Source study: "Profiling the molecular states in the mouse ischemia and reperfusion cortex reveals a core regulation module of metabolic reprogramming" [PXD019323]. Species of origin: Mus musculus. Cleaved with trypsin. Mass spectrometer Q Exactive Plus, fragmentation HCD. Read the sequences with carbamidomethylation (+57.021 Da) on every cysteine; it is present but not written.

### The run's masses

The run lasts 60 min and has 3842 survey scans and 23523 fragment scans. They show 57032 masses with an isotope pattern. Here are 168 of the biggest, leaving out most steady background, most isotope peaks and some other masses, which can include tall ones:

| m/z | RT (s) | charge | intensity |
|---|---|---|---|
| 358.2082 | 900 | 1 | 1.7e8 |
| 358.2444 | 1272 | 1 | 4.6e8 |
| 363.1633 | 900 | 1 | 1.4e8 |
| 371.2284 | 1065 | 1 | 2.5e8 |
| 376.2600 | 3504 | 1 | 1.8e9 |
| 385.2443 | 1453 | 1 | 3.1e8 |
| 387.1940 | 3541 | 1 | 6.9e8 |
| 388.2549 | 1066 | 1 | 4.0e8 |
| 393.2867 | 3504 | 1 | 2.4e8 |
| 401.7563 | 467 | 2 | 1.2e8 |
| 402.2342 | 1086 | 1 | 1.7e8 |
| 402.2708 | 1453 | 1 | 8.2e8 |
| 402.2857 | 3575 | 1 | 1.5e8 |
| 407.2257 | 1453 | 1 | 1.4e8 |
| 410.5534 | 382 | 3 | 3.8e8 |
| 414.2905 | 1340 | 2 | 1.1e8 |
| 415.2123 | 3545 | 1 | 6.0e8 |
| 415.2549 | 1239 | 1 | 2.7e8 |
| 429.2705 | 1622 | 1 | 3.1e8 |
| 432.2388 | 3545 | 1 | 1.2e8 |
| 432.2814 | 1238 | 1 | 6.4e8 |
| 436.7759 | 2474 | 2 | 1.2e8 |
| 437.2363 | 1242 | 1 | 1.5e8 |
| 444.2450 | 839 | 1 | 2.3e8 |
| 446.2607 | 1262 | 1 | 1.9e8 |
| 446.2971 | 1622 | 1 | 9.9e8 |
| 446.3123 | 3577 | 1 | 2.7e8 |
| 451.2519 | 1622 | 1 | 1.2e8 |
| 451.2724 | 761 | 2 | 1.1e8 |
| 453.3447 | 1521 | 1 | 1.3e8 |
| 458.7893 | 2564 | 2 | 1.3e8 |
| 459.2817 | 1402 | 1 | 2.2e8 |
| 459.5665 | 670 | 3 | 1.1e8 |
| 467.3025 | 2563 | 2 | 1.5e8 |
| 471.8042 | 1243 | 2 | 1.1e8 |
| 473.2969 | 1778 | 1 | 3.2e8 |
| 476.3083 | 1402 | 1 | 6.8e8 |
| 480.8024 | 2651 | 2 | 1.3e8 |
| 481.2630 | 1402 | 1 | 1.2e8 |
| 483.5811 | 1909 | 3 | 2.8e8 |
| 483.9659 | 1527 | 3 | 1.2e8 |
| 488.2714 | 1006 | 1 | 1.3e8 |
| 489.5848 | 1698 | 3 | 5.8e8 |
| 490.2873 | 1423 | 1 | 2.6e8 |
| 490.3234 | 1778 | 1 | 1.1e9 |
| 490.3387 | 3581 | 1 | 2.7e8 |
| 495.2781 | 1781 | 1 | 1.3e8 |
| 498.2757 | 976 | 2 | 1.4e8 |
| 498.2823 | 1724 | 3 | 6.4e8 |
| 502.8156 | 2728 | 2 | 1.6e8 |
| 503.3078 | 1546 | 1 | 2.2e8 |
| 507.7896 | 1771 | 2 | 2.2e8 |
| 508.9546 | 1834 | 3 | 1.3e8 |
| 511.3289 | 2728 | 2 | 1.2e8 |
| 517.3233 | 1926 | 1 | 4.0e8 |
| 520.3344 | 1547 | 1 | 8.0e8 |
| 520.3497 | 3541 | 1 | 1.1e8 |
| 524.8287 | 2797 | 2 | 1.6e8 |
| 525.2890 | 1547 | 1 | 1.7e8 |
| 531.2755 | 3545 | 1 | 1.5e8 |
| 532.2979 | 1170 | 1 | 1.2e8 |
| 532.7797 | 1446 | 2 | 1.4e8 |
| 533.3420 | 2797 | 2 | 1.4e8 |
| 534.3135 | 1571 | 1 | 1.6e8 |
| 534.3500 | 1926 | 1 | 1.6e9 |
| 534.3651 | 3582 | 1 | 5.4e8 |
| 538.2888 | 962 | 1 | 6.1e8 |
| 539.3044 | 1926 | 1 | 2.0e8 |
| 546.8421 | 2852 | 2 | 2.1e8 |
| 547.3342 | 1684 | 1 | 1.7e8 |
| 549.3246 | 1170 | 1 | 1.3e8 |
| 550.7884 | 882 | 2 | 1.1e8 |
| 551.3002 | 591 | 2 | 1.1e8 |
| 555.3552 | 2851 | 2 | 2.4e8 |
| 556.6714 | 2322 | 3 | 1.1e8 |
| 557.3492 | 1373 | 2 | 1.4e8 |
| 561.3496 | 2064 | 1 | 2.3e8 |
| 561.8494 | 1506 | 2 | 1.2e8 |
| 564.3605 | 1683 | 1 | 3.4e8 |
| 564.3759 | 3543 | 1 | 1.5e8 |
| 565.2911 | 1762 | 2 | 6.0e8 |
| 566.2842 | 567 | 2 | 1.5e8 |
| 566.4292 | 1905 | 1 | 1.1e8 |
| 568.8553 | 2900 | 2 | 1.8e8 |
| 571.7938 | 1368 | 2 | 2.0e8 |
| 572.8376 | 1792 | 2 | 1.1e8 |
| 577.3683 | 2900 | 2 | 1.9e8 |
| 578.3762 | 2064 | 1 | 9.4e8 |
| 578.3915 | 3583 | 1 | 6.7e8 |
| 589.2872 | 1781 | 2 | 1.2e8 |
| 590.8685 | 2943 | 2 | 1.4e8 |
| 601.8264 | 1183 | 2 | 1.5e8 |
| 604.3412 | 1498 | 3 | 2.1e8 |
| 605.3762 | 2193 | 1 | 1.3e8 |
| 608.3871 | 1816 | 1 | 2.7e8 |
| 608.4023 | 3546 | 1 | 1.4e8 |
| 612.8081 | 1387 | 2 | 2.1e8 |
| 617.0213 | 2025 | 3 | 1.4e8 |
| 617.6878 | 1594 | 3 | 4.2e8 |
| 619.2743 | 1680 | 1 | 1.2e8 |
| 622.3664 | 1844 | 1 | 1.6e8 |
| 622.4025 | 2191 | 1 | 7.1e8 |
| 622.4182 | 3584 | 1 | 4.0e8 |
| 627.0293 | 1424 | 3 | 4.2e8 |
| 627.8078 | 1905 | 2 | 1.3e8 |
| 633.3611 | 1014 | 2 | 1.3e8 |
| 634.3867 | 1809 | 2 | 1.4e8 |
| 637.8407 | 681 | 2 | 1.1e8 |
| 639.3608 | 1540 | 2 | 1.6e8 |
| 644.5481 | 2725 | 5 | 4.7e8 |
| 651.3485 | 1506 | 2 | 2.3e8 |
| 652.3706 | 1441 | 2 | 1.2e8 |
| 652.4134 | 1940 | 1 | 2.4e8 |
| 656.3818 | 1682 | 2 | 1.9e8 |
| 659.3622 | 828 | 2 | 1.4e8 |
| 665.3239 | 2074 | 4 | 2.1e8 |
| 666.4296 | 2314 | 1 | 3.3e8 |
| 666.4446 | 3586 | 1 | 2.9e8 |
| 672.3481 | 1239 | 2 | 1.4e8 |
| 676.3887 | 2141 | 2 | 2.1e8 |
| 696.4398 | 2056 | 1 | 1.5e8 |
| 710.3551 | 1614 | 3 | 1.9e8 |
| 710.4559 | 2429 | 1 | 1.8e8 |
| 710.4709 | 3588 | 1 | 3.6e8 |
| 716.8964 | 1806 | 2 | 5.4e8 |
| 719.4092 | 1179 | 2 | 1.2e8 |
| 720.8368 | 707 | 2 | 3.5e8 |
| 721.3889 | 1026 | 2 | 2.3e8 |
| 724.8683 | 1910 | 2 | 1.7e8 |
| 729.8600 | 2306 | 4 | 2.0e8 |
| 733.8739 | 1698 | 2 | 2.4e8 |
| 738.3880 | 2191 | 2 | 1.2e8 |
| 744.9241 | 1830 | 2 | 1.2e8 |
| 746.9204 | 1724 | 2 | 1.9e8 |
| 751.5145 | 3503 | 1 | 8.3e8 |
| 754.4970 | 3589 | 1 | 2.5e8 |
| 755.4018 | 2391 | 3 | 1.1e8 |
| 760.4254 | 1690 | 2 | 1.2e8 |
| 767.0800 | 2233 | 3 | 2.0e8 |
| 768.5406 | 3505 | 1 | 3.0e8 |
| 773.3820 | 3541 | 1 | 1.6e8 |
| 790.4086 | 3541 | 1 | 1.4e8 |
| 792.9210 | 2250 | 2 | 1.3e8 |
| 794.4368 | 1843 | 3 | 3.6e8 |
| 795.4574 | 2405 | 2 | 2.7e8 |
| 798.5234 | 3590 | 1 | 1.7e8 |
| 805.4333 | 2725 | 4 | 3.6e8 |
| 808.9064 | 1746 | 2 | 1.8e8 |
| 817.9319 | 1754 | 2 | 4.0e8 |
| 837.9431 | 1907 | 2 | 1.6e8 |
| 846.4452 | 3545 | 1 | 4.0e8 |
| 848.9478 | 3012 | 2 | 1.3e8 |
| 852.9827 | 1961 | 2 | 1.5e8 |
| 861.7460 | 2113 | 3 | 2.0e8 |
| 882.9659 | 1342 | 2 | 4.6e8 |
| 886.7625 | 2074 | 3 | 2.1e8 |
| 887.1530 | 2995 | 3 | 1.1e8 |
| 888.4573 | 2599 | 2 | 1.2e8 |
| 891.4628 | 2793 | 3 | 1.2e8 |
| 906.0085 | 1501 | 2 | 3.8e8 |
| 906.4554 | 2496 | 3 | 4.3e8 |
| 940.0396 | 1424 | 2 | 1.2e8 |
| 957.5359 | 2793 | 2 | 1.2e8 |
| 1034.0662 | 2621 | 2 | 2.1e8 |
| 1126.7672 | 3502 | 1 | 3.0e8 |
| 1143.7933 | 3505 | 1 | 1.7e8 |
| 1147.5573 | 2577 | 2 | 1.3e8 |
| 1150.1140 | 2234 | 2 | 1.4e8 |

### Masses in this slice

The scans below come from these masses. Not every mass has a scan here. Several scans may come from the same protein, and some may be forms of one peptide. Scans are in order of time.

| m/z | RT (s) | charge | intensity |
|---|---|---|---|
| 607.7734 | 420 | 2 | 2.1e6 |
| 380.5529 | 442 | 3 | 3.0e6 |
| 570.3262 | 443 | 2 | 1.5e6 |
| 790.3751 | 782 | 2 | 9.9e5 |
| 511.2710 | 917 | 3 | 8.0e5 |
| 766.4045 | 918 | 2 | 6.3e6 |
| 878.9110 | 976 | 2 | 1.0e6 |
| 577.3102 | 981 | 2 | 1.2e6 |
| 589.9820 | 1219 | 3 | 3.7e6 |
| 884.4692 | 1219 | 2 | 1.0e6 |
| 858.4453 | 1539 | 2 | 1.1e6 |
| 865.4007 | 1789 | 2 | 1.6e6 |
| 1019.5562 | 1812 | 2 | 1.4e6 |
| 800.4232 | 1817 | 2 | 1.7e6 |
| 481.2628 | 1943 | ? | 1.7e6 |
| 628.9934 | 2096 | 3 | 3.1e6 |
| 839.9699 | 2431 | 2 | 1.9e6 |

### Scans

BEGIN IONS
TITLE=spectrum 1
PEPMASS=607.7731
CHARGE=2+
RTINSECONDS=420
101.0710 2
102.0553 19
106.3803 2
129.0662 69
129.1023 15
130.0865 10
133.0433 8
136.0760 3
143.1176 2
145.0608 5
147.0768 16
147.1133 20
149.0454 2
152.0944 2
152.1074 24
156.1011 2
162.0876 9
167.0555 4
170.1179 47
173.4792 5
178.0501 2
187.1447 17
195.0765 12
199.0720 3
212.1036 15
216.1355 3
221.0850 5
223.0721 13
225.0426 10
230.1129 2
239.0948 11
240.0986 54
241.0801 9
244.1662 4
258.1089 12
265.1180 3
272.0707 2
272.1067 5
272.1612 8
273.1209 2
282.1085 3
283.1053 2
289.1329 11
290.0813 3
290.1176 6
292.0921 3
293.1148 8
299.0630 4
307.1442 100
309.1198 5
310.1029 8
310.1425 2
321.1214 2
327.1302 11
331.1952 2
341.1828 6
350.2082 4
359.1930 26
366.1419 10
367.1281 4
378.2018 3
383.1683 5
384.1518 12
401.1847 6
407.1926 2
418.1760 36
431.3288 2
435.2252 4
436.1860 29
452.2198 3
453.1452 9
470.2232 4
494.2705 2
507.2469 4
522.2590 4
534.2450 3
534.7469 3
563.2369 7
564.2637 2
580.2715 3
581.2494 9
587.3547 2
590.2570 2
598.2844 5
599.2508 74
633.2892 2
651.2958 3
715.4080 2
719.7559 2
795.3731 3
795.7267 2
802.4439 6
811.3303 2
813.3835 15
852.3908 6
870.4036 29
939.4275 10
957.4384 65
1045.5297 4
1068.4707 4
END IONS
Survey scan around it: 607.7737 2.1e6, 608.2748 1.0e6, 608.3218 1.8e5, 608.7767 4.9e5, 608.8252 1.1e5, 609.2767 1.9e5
Labelled peaks: Imm-Q at 101.0710, a1 at 102.0553, y1-H2O at 129.1023, y1-NH3 at 130.0865, Imm-C(cam) at 133.0433, Imm-Y at 136.0760, int(SG) at 145.0608, y1 at 147.1133, a2 at 230.1129, b2-H2O at 240.0986, b2-NH3 at 241.0801, int(GK[hydroxyisobutyryl]-CO) at 244.1662, b2 at 258.1089, int(YE-CO) at 265.1180, int(EC-H2O) at 272.0707, int(GK[hydroxyisobutyryl]) at 272.1612, int(QSG) at 273.1209, y2-H2O at 289.1329, int(EC) at 290.0813, y2-NH3 at 290.1176, int(YE) at 293.1148, y2 at 307.1442, b3-H2O at 327.1302, int(SGK[hydroxyisobutyryl]-H2O) at 341.1828, int(K[hydroxyisobutyryl]Y-CO) at 350.2082, int(SGK[hydroxyisobutyryl]) at 359.1930, int(K[hydroxyisobutyryl]Y) at 378.2018, b4-H2O at 384.1518, y5++ at 407.1926, y3-H2O at 418.1760, int(GK[hydroxyisobutyryl]Y) at 435.2252, y3 at 436.1860, int(YEC) at 453.1452, int(K[hydroxyisobutyryl]YE) at 507.2469, int(SGK[hydroxyisobutyryl]Y) at 522.2590, y8-H2O++ at 534.2450, y8-H2O++ M+1 at 534.7469, int(GK[hydroxyisobutyryl]YE) at 564.2637, b5-H2O at 598.2844, y4 at 599.2508, y5-H2O at 795.3731, y5 at 813.3835, y6-H2O at 852.3908, y6 at 870.4036, y7-H2O at 939.4275, y7 at 957.4384, y8-NH3 at 1068.4707
Proposed peptide: EQSGK[hydroxyisobutyryl]YECK (prob. 90%)
From: Limbic system-associated membrane protein (Lsamp, Q8BLK3)

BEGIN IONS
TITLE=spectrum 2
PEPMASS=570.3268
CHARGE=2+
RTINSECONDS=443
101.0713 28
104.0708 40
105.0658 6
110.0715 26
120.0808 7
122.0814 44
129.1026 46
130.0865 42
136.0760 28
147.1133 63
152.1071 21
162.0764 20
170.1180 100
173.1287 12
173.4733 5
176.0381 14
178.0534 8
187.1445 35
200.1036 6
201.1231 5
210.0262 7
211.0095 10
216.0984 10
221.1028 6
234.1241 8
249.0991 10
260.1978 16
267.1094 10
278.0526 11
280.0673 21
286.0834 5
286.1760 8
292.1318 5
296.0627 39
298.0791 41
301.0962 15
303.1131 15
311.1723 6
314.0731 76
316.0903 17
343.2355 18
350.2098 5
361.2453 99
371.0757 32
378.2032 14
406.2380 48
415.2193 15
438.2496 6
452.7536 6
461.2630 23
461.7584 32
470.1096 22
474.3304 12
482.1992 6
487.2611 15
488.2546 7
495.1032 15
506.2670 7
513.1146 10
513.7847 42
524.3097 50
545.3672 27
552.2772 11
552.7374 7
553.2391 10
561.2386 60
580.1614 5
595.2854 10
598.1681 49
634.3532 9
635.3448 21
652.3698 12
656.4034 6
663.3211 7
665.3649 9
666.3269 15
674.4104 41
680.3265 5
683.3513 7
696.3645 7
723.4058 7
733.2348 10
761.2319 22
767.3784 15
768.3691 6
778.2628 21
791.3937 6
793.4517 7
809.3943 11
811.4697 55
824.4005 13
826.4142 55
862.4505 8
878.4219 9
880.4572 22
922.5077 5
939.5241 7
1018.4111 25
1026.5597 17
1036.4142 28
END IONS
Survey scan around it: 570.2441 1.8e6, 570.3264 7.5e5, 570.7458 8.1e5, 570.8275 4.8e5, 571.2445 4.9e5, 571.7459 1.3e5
Labelled peaks: Imm-Q at 101.0713, Imm-H at 110.0715, y1-H2O at 129.1026, y1-NH3 at 130.0865, y1 at 147.1133, a2 at 173.1287, b2 at 201.1231, y2 at 260.1978, b3-H2O at 311.1723, y6++ at 406.2380, int(EAK[hydroxyisobutyryl]) at 415.2193, y7-H2O++ at 461.2630, y7-NH3++ at 461.7584, y3 at 474.3304, int(SQHE) at 482.1992, y8++ at 513.7847, y4 at 545.3672, int(HEAK[hydroxyisobutyryl]) at 552.2772, b5 at 595.2854, y5-H2O at 656.4034, b6 at 666.3269, y5 at 674.4104, y6-H2O at 793.4517, y6 at 811.4697, b7-H2O at 862.4505, b7 at 880.4572, y7-NH3 at 922.5077, y7 at 939.5241, y8 at 1026.5597
Proposed peptide: ISQHEAK[hydroxyisobutyryl]IK (prob. 90%)
From: Kinesin heavy chain isoform 5C (Kif5c, P28738) (or a close relative)

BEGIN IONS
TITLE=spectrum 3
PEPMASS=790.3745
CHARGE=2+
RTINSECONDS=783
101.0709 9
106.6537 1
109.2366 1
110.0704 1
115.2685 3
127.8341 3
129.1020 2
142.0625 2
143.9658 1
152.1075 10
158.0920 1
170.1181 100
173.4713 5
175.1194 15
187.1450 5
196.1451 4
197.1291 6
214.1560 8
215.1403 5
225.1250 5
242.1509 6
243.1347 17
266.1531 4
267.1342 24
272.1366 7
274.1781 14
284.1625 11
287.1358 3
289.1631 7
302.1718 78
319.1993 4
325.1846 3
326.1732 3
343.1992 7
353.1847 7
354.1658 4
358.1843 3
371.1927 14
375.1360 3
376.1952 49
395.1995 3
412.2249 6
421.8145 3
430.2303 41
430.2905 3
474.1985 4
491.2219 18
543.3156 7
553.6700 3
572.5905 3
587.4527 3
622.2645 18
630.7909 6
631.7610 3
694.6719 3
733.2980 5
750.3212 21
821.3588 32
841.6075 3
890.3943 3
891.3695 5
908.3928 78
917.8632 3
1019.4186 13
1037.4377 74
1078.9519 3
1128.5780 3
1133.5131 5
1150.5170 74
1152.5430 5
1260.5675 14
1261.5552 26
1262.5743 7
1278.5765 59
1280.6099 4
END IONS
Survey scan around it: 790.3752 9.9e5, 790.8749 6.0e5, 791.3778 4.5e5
Labelled peaks: Imm-Q at 101.0709, y1-NH3 at 158.0920, y1 at 175.1194, int(QL-CO) at 214.1560, int(LE-CO) at 215.1403, int(LE-H2O) at 225.1250, int(QL) at 242.1509, int(LE) at 243.1347, y2-NH3 at 272.1366, a2 at 274.1781, b2-H2O at 284.1625, int(SAQ) at 287.1358, y2 at 289.1631, b2 at 302.1718, int(K[hydroxyisobutyryl]Q) at 343.1992, y3-H2O at 358.1843, b6-H2O++ at 371.1927, int(QMD) at 375.1360, y3 at 376.1952, b3 at 430.2303, y4-NH3 at 474.1985, y4 at 491.2219, b4 at 543.3156, y5 at 622.2645, y11-H2O++ at 630.7909, y6-NH3 at 733.2980, y6 at 750.3212, y7 at 821.3588, y8-NH3 at 891.3695, y8 at 908.3928, y9-H2O at 1019.4186, y9 at 1037.4377, y10 at 1150.5170, y11-H2O at 1260.5675, y11-NH3 at 1261.5552, y11 at 1278.5765
Proposed peptide: SK[hydroxyisobutyryl]QLESAQMDSNR (prob. 90%)
From: Kinesin heavy chain isoform 5C (Kif5c, P28738)

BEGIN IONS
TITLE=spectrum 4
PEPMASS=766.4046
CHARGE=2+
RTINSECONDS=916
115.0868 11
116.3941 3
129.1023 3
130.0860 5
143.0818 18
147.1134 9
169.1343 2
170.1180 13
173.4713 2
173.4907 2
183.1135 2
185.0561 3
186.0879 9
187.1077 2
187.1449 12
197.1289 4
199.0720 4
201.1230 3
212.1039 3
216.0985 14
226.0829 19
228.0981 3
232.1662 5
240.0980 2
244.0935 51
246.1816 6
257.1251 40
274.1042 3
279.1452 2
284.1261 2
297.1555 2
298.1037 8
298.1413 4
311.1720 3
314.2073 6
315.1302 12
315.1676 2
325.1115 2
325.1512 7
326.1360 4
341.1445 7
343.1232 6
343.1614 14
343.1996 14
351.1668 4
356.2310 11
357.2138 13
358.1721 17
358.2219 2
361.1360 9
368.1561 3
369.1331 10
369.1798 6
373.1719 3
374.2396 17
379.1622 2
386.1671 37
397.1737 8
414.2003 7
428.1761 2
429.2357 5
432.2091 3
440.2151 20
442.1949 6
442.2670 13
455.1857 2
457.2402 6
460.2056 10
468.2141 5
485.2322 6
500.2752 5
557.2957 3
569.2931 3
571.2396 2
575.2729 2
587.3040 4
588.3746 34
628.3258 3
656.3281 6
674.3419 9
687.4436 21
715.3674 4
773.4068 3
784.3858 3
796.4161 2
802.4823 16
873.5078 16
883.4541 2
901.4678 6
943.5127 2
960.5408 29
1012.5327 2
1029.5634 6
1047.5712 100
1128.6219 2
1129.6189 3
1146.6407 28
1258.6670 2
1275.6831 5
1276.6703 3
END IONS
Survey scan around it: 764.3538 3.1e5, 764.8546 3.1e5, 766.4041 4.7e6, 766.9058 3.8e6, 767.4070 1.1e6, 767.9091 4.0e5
Labelled peaks: a2 at 115.0868, y1-H2O at 129.1023, y1-NH3 at 130.0860, b2 at 143.0818, y1 at 147.1134, int(AN) at 186.0879, int(VS) at 187.1077, int(NE-CO) at 216.0985, int(NE-H2O) at 226.0829, b3-NH3 at 240.0980, int(NE) at 244.0935, y2 at 246.1816, b3 at 257.1251, int(SAD) at 274.1042, int(VK[hydroxyisobutyryl]) at 314.2073, int(ANE) at 315.1302, int(NEV-H2O) at 325.1512, int(NEV) at 343.1614, int(K[hydroxyisobutyryl]Q) at 343.1996, y3-H2O at 356.2310, y3-NH3 at 357.2138, a4 at 358.1721, int(SSAD) at 361.1360, b4-H2O at 368.1561, int(SADV) at 373.1719, y3 at 374.2396, b4 at 386.1671, int(ANEV) at 414.2003, int(DVK[hydroxyisobutyryl]) at 429.2357, int(VK[hydroxyisobutyryl]Q) at 442.2670, a5 at 457.2402, b5-NH3 at 468.2141, b5 at 485.2322, int(ADVK[hydroxyisobutyryl]) at 500.2752, int(DVK[hydroxyisobutyryl]Q) at 557.2957, y4 at 588.3746, y5 at 687.4436, y7 at 873.5078, y8-NH3 at 943.5127, y8 at 960.5408, y9-H2O at 1029.5634, y9 at 1047.5712, y10-H2O at 1128.6219, y10-NH3 at 1129.6189, y10 at 1146.6407, y11-NH3 at 1258.6670, y11 at 1275.6831
Proposed peptide: AANEVSSADVK[hydroxyisobutyryl]QVK (prob. 90%)
From: Limbic system-associated membrane protein (Lsamp, Q8BLK3)

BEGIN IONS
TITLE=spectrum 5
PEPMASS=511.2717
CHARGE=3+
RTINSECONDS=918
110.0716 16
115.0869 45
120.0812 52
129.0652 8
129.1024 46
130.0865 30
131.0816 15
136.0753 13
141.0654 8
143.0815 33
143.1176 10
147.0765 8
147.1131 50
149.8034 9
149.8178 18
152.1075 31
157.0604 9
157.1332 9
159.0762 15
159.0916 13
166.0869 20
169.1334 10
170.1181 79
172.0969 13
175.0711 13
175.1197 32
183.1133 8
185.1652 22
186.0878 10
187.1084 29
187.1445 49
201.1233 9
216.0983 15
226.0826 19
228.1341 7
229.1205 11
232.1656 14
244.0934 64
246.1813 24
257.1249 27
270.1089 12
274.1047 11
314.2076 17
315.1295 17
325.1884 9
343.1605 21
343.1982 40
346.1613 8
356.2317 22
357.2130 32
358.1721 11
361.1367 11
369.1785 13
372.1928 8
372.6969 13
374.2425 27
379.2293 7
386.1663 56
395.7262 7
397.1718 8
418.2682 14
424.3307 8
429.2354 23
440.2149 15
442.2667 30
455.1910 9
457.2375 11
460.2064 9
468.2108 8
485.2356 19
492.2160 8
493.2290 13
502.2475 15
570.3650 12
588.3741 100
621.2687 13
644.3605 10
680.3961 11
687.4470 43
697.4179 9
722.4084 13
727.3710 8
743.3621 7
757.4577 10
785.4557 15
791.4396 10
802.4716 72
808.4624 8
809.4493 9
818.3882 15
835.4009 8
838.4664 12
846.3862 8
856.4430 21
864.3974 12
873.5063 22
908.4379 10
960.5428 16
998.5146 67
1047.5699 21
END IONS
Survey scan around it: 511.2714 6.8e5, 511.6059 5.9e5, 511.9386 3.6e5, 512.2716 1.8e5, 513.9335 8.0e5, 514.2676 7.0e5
The same neutral mass as scan 4, in a different charge state and at about the same time. The peaks in common include scan 4's y1, y2, y3, y4, y5, y7, y8 and y9.
Labelled peaks: a2 at 115.0869, y1-H2O at 129.1024, y1-NH3 at 130.0865, b2 at 143.0815, y1 at 147.1131, y2 at 246.1813, b3 at 257.1249, int(SAD) at 274.1047, int(ANE) at 315.1295, int(NEV) at 343.1605, y3-H2O at 356.2317, y3-NH3 at 357.2130, a4 at 358.1721, int(SSAD) at 361.1367, y3 at 374.2425, b4 at 386.1663, int(DVK[hydroxyisobutyryl]) at 429.2354, int(VK[hydroxyisobutyryl]Q) at 442.2667, b5-NH3 at 468.2108, b5 at 485.2356, y4-H2O at 570.3650, y4 at 588.3741, y5 at 687.4470, y6 at 802.4716, y7 at 873.5063, y8 at 960.5428, y9 at 1047.5699
Proposed peptide: AANEVSSADVK[hydroxyisobutyryl]QVK (prob. 90%)
From: Limbic system-associated membrane protein (Lsamp, Q8BLK3)

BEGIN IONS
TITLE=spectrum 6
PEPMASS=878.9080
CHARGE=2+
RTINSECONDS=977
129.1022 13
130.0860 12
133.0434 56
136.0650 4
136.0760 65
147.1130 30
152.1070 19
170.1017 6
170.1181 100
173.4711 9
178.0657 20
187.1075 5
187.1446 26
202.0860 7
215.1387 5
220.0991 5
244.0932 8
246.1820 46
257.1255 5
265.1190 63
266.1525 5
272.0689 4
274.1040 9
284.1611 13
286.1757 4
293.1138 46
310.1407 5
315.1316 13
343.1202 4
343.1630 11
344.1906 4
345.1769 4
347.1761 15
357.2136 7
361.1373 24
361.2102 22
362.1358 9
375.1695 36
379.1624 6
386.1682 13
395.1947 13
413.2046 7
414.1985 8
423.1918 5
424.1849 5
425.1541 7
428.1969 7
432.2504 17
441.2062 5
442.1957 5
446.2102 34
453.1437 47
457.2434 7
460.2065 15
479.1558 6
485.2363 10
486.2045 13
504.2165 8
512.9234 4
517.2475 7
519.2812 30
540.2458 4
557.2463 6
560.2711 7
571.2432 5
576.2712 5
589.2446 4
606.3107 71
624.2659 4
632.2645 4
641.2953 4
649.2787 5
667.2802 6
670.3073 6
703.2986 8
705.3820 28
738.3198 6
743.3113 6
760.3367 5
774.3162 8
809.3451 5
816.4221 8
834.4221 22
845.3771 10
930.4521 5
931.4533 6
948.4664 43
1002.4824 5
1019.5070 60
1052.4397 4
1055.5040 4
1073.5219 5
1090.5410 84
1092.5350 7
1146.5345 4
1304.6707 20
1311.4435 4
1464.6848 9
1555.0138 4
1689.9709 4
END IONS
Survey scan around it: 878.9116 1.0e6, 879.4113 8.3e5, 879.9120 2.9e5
Labelled peaks: y1-H2O at 129.1022, y1-NH3 at 130.0860, Imm-C(cam) at 133.0434, Imm-Y at 136.0760, y1 at 147.1130, int(VS) at 187.1075, int(NE) at 244.0932, y2 at 246.1820, int(AAN) at 257.1255, a2 at 265.1190, int(SAD) at 274.1040, int(K[hydroxyisobutyryl]A) at 286.1757, b2 at 293.1138, int(ANE) at 315.1316, int(NEV) at 343.1630, y7-H2O++ at 344.1906, int(VSSA) at 345.1769, int(CK[hydroxyisobutyryl]-CO) at 347.1761, int(K[hydroxyisobutyryl]AA) at 357.2136, int(SSAD) at 361.1373, y3 at 361.2102, int(CK[hydroxyisobutyryl]) at 375.1695, int(AANE) at 386.1682, int(ANEV) at 414.1985, a3 at 425.1541, y4 at 432.2504, int(CK[hydroxyisobutyryl]A) at 446.2102, b3 at 453.1437, int(ECK[hydroxyisobutyryl]-H2O) at 486.2045, int(ECK[hydroxyisobutyryl]) at 504.2165, int(CK[hydroxyisobutyryl]AA) at 517.2475, y5 at 519.2812, y6 at 606.3107, b4 at 667.2802, y7 at 705.3820, b5 at 738.3198, b6 at 809.3451, y8-H2O at 816.4221, y8 at 834.4221, y9-H2O at 930.4521, y9-NH3 at 931.4533, y9 at 948.4664, y10-NH3 at 1002.4824, y10 at 1019.5070, b8 at 1052.4397, y11-NH3 at 1073.5219, y11 at 1090.5410, y12 at 1304.6707, y13 at 1464.6848
Proposed peptide: YECK[hydroxyisobutyryl]AANEVSSADVK (prob. 90%)
From: Limbic system-associated membrane protein (Lsamp, Q8BLK3)

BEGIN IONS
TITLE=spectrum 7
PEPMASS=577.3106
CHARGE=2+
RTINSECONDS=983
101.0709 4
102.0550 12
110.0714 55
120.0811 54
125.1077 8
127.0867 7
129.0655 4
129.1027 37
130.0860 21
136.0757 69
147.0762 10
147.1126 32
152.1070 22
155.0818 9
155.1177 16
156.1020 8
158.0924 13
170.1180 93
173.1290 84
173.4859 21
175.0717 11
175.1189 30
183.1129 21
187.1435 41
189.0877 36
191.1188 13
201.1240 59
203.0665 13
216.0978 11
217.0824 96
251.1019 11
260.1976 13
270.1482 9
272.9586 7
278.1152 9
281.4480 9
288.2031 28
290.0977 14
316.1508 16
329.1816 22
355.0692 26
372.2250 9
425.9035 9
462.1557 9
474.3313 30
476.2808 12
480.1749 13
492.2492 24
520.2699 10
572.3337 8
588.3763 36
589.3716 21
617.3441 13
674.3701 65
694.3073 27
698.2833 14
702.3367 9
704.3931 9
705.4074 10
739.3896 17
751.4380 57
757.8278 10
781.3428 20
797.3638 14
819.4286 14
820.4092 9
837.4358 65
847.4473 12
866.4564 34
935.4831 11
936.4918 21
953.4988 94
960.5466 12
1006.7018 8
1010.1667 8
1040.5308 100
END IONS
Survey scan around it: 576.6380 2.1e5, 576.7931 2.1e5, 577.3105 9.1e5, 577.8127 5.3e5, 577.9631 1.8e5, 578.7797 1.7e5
Labelled peaks: y1-H2O at 129.1027, y1-NH3 at 130.0860, Imm-Y at 136.0757, y1 at 147.1126, a2 at 173.1290, b2-H2O at 183.1129, b2 at 201.1240, y2 at 260.1976, b3-H2O at 270.1482, int(SSD) at 290.0977, y3 at 474.3313, int(SDYN) at 480.1749, int(YNK[hydroxyisobutyryl]) at 492.2492, y4 at 588.3763, y5 at 751.4380, y7-H2O at 935.4831, y7 at 953.4988, y8 at 1040.5308
Proposed peptide: LSSDYNK[hydroxyisobutyryl]LK (prob. 90%)
From: Kinesin heavy chain isoform 5C (Kif5c, P28738)

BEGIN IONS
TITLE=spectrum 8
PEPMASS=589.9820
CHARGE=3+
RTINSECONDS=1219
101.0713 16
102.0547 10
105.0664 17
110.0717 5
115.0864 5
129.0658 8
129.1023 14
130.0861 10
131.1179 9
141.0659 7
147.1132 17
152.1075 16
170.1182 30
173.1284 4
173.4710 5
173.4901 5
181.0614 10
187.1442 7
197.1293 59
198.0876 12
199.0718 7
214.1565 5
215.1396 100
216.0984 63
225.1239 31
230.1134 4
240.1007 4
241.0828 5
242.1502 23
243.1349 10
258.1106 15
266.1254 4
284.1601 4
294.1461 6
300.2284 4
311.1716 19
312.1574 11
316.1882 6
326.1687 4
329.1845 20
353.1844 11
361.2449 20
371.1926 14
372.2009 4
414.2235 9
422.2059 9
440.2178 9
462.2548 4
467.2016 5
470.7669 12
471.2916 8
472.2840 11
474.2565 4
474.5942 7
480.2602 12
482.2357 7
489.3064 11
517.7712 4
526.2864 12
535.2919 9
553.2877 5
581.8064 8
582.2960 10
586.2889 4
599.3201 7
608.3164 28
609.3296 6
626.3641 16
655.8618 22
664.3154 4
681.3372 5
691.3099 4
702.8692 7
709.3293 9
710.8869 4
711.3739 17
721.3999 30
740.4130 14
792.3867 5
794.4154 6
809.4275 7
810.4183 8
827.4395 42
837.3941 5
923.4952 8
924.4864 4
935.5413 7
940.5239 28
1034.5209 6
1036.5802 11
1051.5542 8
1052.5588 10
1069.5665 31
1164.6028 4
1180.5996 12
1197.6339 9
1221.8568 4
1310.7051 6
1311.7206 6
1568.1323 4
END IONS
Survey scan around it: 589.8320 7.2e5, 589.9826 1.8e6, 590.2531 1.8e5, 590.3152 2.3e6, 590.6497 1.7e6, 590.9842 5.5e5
Labelled peaks: Imm-Q at 101.0713, a1 at 102.0547, Imm-H at 110.0717, y1-H2O at 129.1023, y1-NH3 at 130.0861, y1 at 147.1132, int(SQ-H2O) at 198.0876, int(QL-CO) at 214.1565, a2 at 215.1396, int(SQ) at 216.0984, b2-H2O at 225.1239, int(QE-CO) at 230.1134, int(QE-H2O) at 240.1007, int(QL) at 242.1502, b2 at 243.1349, int(QE) at 258.1106, int(HQ) at 266.1254, int(LSQ-H2O) at 311.1716, b3-H2O at 312.1574, int(LSQ) at 329.1845, int(LQE-H2O) at 353.1844, y2 at 361.2449, int(LQE) at 371.1926, y6++ at 414.2235, b4-H2O at 440.2178, y7-NH3++ at 462.2548, int(SNHQ) at 467.2016, y7++ at 470.7669, y3-H2O at 471.2916, y3-NH3 at 472.2840, y11+++ at 480.2602, y3 at 489.3064, y8-H2O++ at 526.2864, y8++ at 535.2919, y9++ at 599.3201, y4-NH3 at 609.3296, y4 at 626.3641, y10++ at 655.8618, y11-H2O++ at 710.8869, y11-NH3++ at 711.3739, y5 at 740.4130, y6-H2O at 809.4275, y6-NH3 at 810.4183, y6 at 827.4395, b8-H2O at 923.4952, y7 at 940.5239, y8-H2O at 1051.5542, y8-H2O M+1 at 1052.5588, y8 at 1069.5665, y9-NH3 at 1180.5996, y9 at 1197.6339, y10 at 1310.7051
Proposed peptide: ELSQLQELSNHQK[hydroxyisobutyryl]K (prob. 90%)
From: Kinesin heavy chain isoform 5C (Kif5c, P28738)

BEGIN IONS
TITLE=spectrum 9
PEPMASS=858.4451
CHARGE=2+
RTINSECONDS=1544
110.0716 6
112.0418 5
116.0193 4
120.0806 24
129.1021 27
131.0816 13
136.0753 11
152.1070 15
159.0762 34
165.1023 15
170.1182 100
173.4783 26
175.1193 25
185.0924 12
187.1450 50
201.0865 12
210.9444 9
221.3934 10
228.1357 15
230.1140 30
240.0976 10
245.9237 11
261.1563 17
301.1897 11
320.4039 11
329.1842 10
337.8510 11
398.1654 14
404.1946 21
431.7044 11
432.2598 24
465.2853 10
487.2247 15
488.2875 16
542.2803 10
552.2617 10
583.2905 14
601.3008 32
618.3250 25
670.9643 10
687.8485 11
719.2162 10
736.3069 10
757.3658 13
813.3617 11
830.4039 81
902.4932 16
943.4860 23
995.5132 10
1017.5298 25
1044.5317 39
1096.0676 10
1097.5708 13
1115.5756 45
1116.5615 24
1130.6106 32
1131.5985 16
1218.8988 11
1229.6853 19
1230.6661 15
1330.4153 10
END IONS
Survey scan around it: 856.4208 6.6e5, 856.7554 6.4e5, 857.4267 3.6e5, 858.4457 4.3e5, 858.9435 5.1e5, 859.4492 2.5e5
Labelled peaks: y1-H2O at 129.1021, a2 at 131.0816, b2 at 159.0762, b3 at 230.1140, y2 at 261.1563, b5-H2O at 398.1654, y4 at 488.2875, y7 at 902.4932, y8 at 1017.5298, y9 at 1130.6106, y10 at 1229.6853
Proposed peptide: TGAEGAVLDEAK[hydroxyisobutyryl]NINK (prob. 90%)
From: Kinesin heavy chain isoform 5C (Kif5c, P28738) (or a close relative)

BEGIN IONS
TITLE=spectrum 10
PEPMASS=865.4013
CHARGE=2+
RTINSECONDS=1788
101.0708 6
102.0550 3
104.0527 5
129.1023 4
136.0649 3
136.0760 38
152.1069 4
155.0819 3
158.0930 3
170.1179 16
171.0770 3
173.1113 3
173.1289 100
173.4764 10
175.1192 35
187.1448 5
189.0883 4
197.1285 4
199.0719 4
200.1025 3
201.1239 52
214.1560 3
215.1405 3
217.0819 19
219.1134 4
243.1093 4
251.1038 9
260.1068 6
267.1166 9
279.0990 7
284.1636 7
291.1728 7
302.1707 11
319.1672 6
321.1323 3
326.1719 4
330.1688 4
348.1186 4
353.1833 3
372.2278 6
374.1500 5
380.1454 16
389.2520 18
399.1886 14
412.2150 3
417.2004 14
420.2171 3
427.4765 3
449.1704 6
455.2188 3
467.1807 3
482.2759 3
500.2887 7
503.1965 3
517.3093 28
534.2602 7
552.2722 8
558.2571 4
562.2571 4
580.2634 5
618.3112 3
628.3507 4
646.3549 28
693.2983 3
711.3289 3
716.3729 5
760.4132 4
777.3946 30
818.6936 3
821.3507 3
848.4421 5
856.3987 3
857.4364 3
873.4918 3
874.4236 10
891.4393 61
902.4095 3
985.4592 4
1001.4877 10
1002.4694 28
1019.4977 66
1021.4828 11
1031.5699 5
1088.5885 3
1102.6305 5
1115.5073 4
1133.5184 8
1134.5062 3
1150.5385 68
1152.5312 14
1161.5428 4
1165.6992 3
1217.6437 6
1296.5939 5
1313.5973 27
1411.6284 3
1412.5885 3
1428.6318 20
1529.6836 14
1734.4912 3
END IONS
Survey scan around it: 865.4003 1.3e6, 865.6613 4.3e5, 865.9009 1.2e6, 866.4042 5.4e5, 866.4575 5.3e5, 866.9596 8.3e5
Labelled peaks: Imm-Q at 101.0708, Imm-E at 102.0550, Imm-M at 104.0527, Imm-Y at 136.0760, y1-NH3 at 158.0930, a2 at 173.1289, y1 at 175.1192, int(LT-CO) at 187.1448, int(TD-CO) at 189.0883, int(LT-H2O) at 197.1285, int(TD-H2O) at 199.0719, b2 at 201.1239, int(LT) at 215.1405, int(TD) at 217.0819, int(QN) at 243.1093, int(DY-CO) at 251.1038, int(MQ) at 260.1068, int(DY) at 279.0990, b3-H2O at 284.1636, b3 at 302.1707, int(LTD) at 330.1688, y2-NH3 at 372.2278, int(MQN) at 374.1500, int(TDY) at 380.1454, y2 at 389.2520, b4-H2O at 399.1886, b4 at 417.2004, y3-NH3 at 500.2887, int(QNME) at 503.1965, y3 at 517.3093, a5 at 552.2722, b5-H2O at 562.2571, b5 at 580.2634, y4 at 646.3549, b6-H2O at 693.2983, y5 at 777.3946, b7-H2O at 821.3507, prec-H2O++ at 856.3987, y6 at 891.4393, y7-H2O at 1001.4877, y7-NH3 at 1002.4694, y7 at 1019.4977, y8-NH3 at 1133.5184, y8 at 1150.5385, y9 at 1313.5973, y10 at 1428.6318, y11 at 1529.6836
Proposed peptide: SLTDYMQNMEQK[hydroxyisobutyryl]R (prob. 90%)
From: Kinesin heavy chain isoform 5C (Kif5c, P28738)

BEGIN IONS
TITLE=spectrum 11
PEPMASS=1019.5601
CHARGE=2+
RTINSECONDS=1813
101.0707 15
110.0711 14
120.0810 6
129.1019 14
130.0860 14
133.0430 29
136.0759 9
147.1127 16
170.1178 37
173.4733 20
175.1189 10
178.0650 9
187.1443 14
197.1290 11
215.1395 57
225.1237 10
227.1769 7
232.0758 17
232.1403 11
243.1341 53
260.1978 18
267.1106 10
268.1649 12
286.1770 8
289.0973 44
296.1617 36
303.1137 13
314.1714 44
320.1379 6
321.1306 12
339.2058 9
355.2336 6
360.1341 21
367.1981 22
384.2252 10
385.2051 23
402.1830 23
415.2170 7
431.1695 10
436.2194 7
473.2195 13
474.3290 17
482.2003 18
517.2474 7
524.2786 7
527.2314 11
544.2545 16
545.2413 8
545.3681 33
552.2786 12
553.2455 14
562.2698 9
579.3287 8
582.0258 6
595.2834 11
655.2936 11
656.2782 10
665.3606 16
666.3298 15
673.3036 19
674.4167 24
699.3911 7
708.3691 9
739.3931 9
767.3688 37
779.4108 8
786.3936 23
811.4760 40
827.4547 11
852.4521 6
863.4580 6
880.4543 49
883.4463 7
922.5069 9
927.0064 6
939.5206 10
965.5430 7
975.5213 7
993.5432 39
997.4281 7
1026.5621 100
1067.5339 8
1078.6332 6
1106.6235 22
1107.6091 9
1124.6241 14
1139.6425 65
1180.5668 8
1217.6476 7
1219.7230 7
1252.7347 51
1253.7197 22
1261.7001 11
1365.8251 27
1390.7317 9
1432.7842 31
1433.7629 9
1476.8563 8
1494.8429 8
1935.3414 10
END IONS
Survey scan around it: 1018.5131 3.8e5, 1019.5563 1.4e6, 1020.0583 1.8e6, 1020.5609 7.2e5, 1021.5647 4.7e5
Compared with scan 2, the neutral mass is about 898.47 Da heavier. Recurring here: scan 2's y1, y2, y3, y4, y5, y6, y7 and y8.
Labelled peaks: Imm-Q at 101.0707, Imm-H at 110.0711, y1-H2O at 129.1019, y1-NH3 at 130.0860, Imm-C(cam) at 133.0430, y1 at 147.1127, a2 at 215.1395, b2-H2O at 225.1237, int(LL) at 227.1769, int(AC) at 232.0758, b2 at 243.1341, y2 at 260.1978, int(HE) at 267.1106, a3 at 286.1770, int(CQ) at 289.0973, b3-H2O at 296.1617, int(AAC) at 303.1137, b3 at 314.1714, int(QLL) at 355.2336, int(ACQ) at 360.1341, b4-H2O at 367.1981, b4 at 385.2051, int(CQL) at 402.1830, int(EAK[hydroxyisobutyryl]) at 415.2170, int(AACQ) at 431.1695, int(ACQL) at 473.2195, y3 at 474.3290, int(SQHE) at 482.2003, a5 at 517.2474, b5-H2O at 527.2314, b5 at 545.2413, y4 at 545.3681, int(HEAK[hydroxyisobutyryl]) at 552.2786, b6-H2O at 655.2936, b6-NH3 at 656.2782, b6 at 673.3036, y5 at 674.4167, b7 at 786.3936, y6 at 811.4760, y13++ at 827.4547, y7-NH3 at 922.5069, y7 at 939.5206, y8 at 1026.5621, y9 at 1139.6425, y10 at 1252.7347, y11 at 1365.8251, y12-NH3 at 1476.8563
Proposed peptide: ELAACQLLISQHEAK[hydroxyisobutyryl]IK (prob. 90%)
From: Kinesin heavy chain isoform 5C (Kif5c, P28738)

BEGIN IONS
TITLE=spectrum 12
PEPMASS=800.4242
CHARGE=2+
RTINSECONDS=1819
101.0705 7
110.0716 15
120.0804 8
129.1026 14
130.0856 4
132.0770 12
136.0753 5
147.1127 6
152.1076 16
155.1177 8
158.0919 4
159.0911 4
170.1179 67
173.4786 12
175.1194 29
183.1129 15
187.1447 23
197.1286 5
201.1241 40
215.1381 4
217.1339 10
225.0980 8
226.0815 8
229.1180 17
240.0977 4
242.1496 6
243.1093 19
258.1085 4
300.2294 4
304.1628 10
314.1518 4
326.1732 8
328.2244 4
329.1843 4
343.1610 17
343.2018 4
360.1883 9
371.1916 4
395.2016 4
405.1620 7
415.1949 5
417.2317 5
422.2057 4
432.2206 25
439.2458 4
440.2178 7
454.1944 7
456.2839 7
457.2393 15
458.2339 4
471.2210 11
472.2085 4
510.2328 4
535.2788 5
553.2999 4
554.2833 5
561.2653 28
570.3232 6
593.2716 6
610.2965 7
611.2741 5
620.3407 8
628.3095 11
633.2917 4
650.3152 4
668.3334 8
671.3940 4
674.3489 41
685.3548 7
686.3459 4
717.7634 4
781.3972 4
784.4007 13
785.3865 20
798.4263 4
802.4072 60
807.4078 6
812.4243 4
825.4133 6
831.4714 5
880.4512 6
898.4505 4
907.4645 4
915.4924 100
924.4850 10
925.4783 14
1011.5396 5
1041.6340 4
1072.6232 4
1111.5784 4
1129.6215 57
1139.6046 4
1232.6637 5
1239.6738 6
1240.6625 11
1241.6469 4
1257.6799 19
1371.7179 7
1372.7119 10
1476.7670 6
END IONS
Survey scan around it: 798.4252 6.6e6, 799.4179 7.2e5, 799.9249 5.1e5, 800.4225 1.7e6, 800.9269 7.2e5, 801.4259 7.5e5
Labelled peaks: Imm-Q at 101.0705, y1-NH3 at 158.0919, y1 at 175.1194, a2 at 201.1241, b2 at 229.1180, int(EQ-H2O) at 240.0977, int(LQ) at 242.1496, int(NQ) at 243.1093, int(EQ) at 258.1085, int(K[hydroxyisobutyryl]L-CO) at 300.2294, y2 at 304.1628, int(K[hydroxyisobutyryl]L) at 328.2244, b3 at 343.1610, int(QLE) at 371.1916, y3-NH3 at 415.1949, y3 at 432.2206, b4-NH3 at 454.1944, int(QK[hydroxyisobutyryl]L) at 456.2839, int(NQK[hydroxyisobutyryl]) at 457.2393, b4 at 471.2210, y4 at 561.2653, int(LNQK[hydroxyisobutyryl]) at 570.3232, y9-H2O++ at 620.3407, b5-NH3 at 668.3334, y5 at 674.3489, b5 at 685.3548, y6-H2O at 784.4007, y6-NH3 at 785.3865, b6 at 798.4263, y6 at 802.4072, y7 at 915.4924, y8 at 1129.6215, y9-H2O at 1239.6738, y9-NH3 at 1240.6625, y9 at 1257.6799, y10 at 1371.7179, y10 M+1 at 1372.7119
Proposed peptide: DLNQK[hydroxyisobutyryl]LQLEQER (prob. 90%)
From: Kinesin heavy chain isoform 5C (Kif5c, P28738)

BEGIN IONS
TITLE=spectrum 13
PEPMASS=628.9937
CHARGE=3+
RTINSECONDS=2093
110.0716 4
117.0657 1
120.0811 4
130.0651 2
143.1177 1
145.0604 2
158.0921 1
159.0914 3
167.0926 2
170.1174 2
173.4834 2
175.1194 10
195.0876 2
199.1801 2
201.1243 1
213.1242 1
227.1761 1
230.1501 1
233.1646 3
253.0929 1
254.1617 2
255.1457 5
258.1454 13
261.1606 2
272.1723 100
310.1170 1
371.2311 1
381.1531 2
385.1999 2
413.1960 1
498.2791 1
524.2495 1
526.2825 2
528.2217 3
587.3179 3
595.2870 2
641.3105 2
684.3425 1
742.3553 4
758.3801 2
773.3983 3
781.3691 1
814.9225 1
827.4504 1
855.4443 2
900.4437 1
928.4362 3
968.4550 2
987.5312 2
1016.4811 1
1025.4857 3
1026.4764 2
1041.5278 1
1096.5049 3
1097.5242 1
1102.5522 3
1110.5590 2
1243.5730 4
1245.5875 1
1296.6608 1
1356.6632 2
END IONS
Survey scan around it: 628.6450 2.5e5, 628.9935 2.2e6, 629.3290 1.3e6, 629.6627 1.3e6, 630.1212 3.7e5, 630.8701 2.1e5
Labelled peaks: Imm-H at 110.0716, a2 at 117.0657, Imm-F at 120.0811, b2 at 145.0604, y1-NH3 at 158.0921, Imm-W at 159.0914, int(GH-CO) at 167.0926, y1 at 175.1194, int(GH) at 195.0876, int(II-CO) at 199.1801, int(SL) at 201.1243, int(II) at 227.1761, a3 at 230.1501, int(IF-CO) at 233.1646, int(HD) at 253.0929, y2-H2O at 254.1617, y2-NH3 at 255.1457, b3 at 258.1454, int(IF) at 261.1606, y2 at 272.1723, int(GHD) at 310.1170, b4 at 371.2311, int(AGHD) at 381.1531, int(FAGH) at 413.1960, int(GHDK[hydroxyisobutyryl]) at 524.2495, y5 at 587.3179, y11++ at 684.3425, y6 at 773.3983, y7 at 987.5312, y8 at 1102.5522
Proposed peptide: SGIIFAGHDK[hydroxyisobutyryl]WSLDPR (prob. 90%)
From: Limbic system-associated membrane protein (Lsamp, Q8BLK3)

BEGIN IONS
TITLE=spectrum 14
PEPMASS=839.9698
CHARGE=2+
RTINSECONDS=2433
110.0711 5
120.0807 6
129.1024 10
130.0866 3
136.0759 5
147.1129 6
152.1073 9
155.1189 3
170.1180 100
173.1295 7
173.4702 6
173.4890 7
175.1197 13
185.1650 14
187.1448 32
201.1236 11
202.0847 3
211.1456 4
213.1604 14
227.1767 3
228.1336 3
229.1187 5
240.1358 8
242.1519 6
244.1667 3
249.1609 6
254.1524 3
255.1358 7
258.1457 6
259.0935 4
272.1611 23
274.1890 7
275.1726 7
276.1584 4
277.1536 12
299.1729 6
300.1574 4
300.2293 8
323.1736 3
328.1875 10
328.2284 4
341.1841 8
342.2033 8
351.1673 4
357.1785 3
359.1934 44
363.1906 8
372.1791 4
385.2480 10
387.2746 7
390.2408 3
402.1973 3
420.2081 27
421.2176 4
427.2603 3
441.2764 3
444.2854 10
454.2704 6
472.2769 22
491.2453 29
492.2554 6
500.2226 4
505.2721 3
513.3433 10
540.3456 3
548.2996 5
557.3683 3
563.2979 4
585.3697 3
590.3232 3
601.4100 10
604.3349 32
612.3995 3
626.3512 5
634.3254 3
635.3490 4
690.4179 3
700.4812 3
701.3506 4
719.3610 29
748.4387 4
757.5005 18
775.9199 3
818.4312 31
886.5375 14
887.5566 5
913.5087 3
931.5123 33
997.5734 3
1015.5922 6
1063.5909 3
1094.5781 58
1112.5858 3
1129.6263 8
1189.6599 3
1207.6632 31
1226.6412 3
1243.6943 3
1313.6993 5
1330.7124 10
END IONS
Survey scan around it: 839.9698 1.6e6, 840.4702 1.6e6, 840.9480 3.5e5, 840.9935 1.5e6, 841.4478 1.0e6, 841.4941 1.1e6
Labelled peaks: y1-H2O at 129.1024, y1-NH3 at 130.0866, Imm-Y at 136.0759, y1 at 147.1129, a2 at 173.1295, b2 at 201.1236, b3-H2O at 240.1358, int(LAG) at 242.1519, b3 at 258.1457, y2 at 276.1584, int(DLA) at 300.1574, int(LVD) at 328.1875, int(SGK[hydroxyisobutyryl]-H2O) at 341.1841, int(DLAG) at 357.1785, int(SGK[hydroxyisobutyryl]) at 359.1934, y3 at 363.1906, int(GK[hydroxyisobutyryl]L) at 385.2480, int(LYL) at 390.2408, y4-H2O at 402.1973, y4 at 420.2081, int(LVDL) at 441.2764, a4 at 444.2854, b4-H2O at 454.2704, b4 at 472.2769, y5 at 491.2453, a5 at 557.3683, b5 at 585.3697, y6 at 604.3349, y7-H2O at 701.3506, y7 at 719.3610, b6 at 748.4387, y8 at 818.4312, y9-H2O at 913.5087, y9 at 931.5123, y10 at 1094.5781, y11-H2O at 1189.6599, y11 at 1207.6632
Proposed peptide: LSGK[hydroxyisobutyryl]LYLVDLAGSEK (prob. 90%)
From: Kinesin heavy chain isoform 5C (Kif5c, P28738) (or a close relative)

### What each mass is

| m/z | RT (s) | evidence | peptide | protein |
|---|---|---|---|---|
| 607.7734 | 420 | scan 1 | EQSGK[hydroxyisobutyryl]YECK | Lsamp |
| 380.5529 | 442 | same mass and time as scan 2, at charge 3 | ISQHEAK[hydroxyisobutyryl]IK | Kif5c (or a close relative) |
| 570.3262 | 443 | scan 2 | ISQHEAK[hydroxyisobutyryl]IK | Kif5c (or a close relative) |
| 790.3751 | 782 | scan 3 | SK[hydroxyisobutyryl]QLESAQMDSNR | Kif5c |
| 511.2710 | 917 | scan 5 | AANEVSSADVK[hydroxyisobutyryl]QVK | Lsamp |
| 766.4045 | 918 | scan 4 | AANEVSSADVK[hydroxyisobutyryl]QVK | Lsamp |
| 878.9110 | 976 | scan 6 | YECK[hydroxyisobutyryl]AANEVSSADVK | Lsamp |
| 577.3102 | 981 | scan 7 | LSSDYNK[hydroxyisobutyryl]LK | Kif5c |
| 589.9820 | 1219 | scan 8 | ELSQLQELSNHQK[hydroxyisobutyryl]K | Kif5c |
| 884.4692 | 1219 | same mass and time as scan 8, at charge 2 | ELSQLQELSNHQK[hydroxyisobutyryl]K | Kif5c |
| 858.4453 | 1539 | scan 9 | TGAEGAVLDEAK[hydroxyisobutyryl]NINK | Kif5c (or a close relative) |
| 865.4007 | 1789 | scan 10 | SLTDYMQNMEQK[hydroxyisobutyryl]R | Kif5c |
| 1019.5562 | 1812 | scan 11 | ELAACQLLISQHEAK[hydroxyisobutyryl]IK | Kif5c |
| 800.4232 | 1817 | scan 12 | DLNQK[hydroxyisobutyryl]LQLEQER | Kif5c |
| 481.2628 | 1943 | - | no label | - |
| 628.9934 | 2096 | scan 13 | SGIIFAGHDK[hydroxyisobutyryl]WSLDPR | Lsamp |
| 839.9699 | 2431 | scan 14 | LSGK[hydroxyisobutyryl]LYLVDLAGSEK | Kif5c (or a close relative) |

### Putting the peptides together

- Scans 1, 4, 5, 6 and 13: 4 peptides of Limbic system-associated membrane protein (Lsamp, Q8BLK3). These scans cover residues 68-83 and 190-212 of its 341 residues.
- Scans 2, 3, 7, 8, 9, 10, 11, 12 and 14: 9 peptides of Kinesin heavy chain isoform 5C (Kif5c, P28738). These scans cover residues 224-238, 242-257, 531-544, 604-616, 624-653 and 736-756 of its 956 residues. 3 of the peptides could also come from a close relative.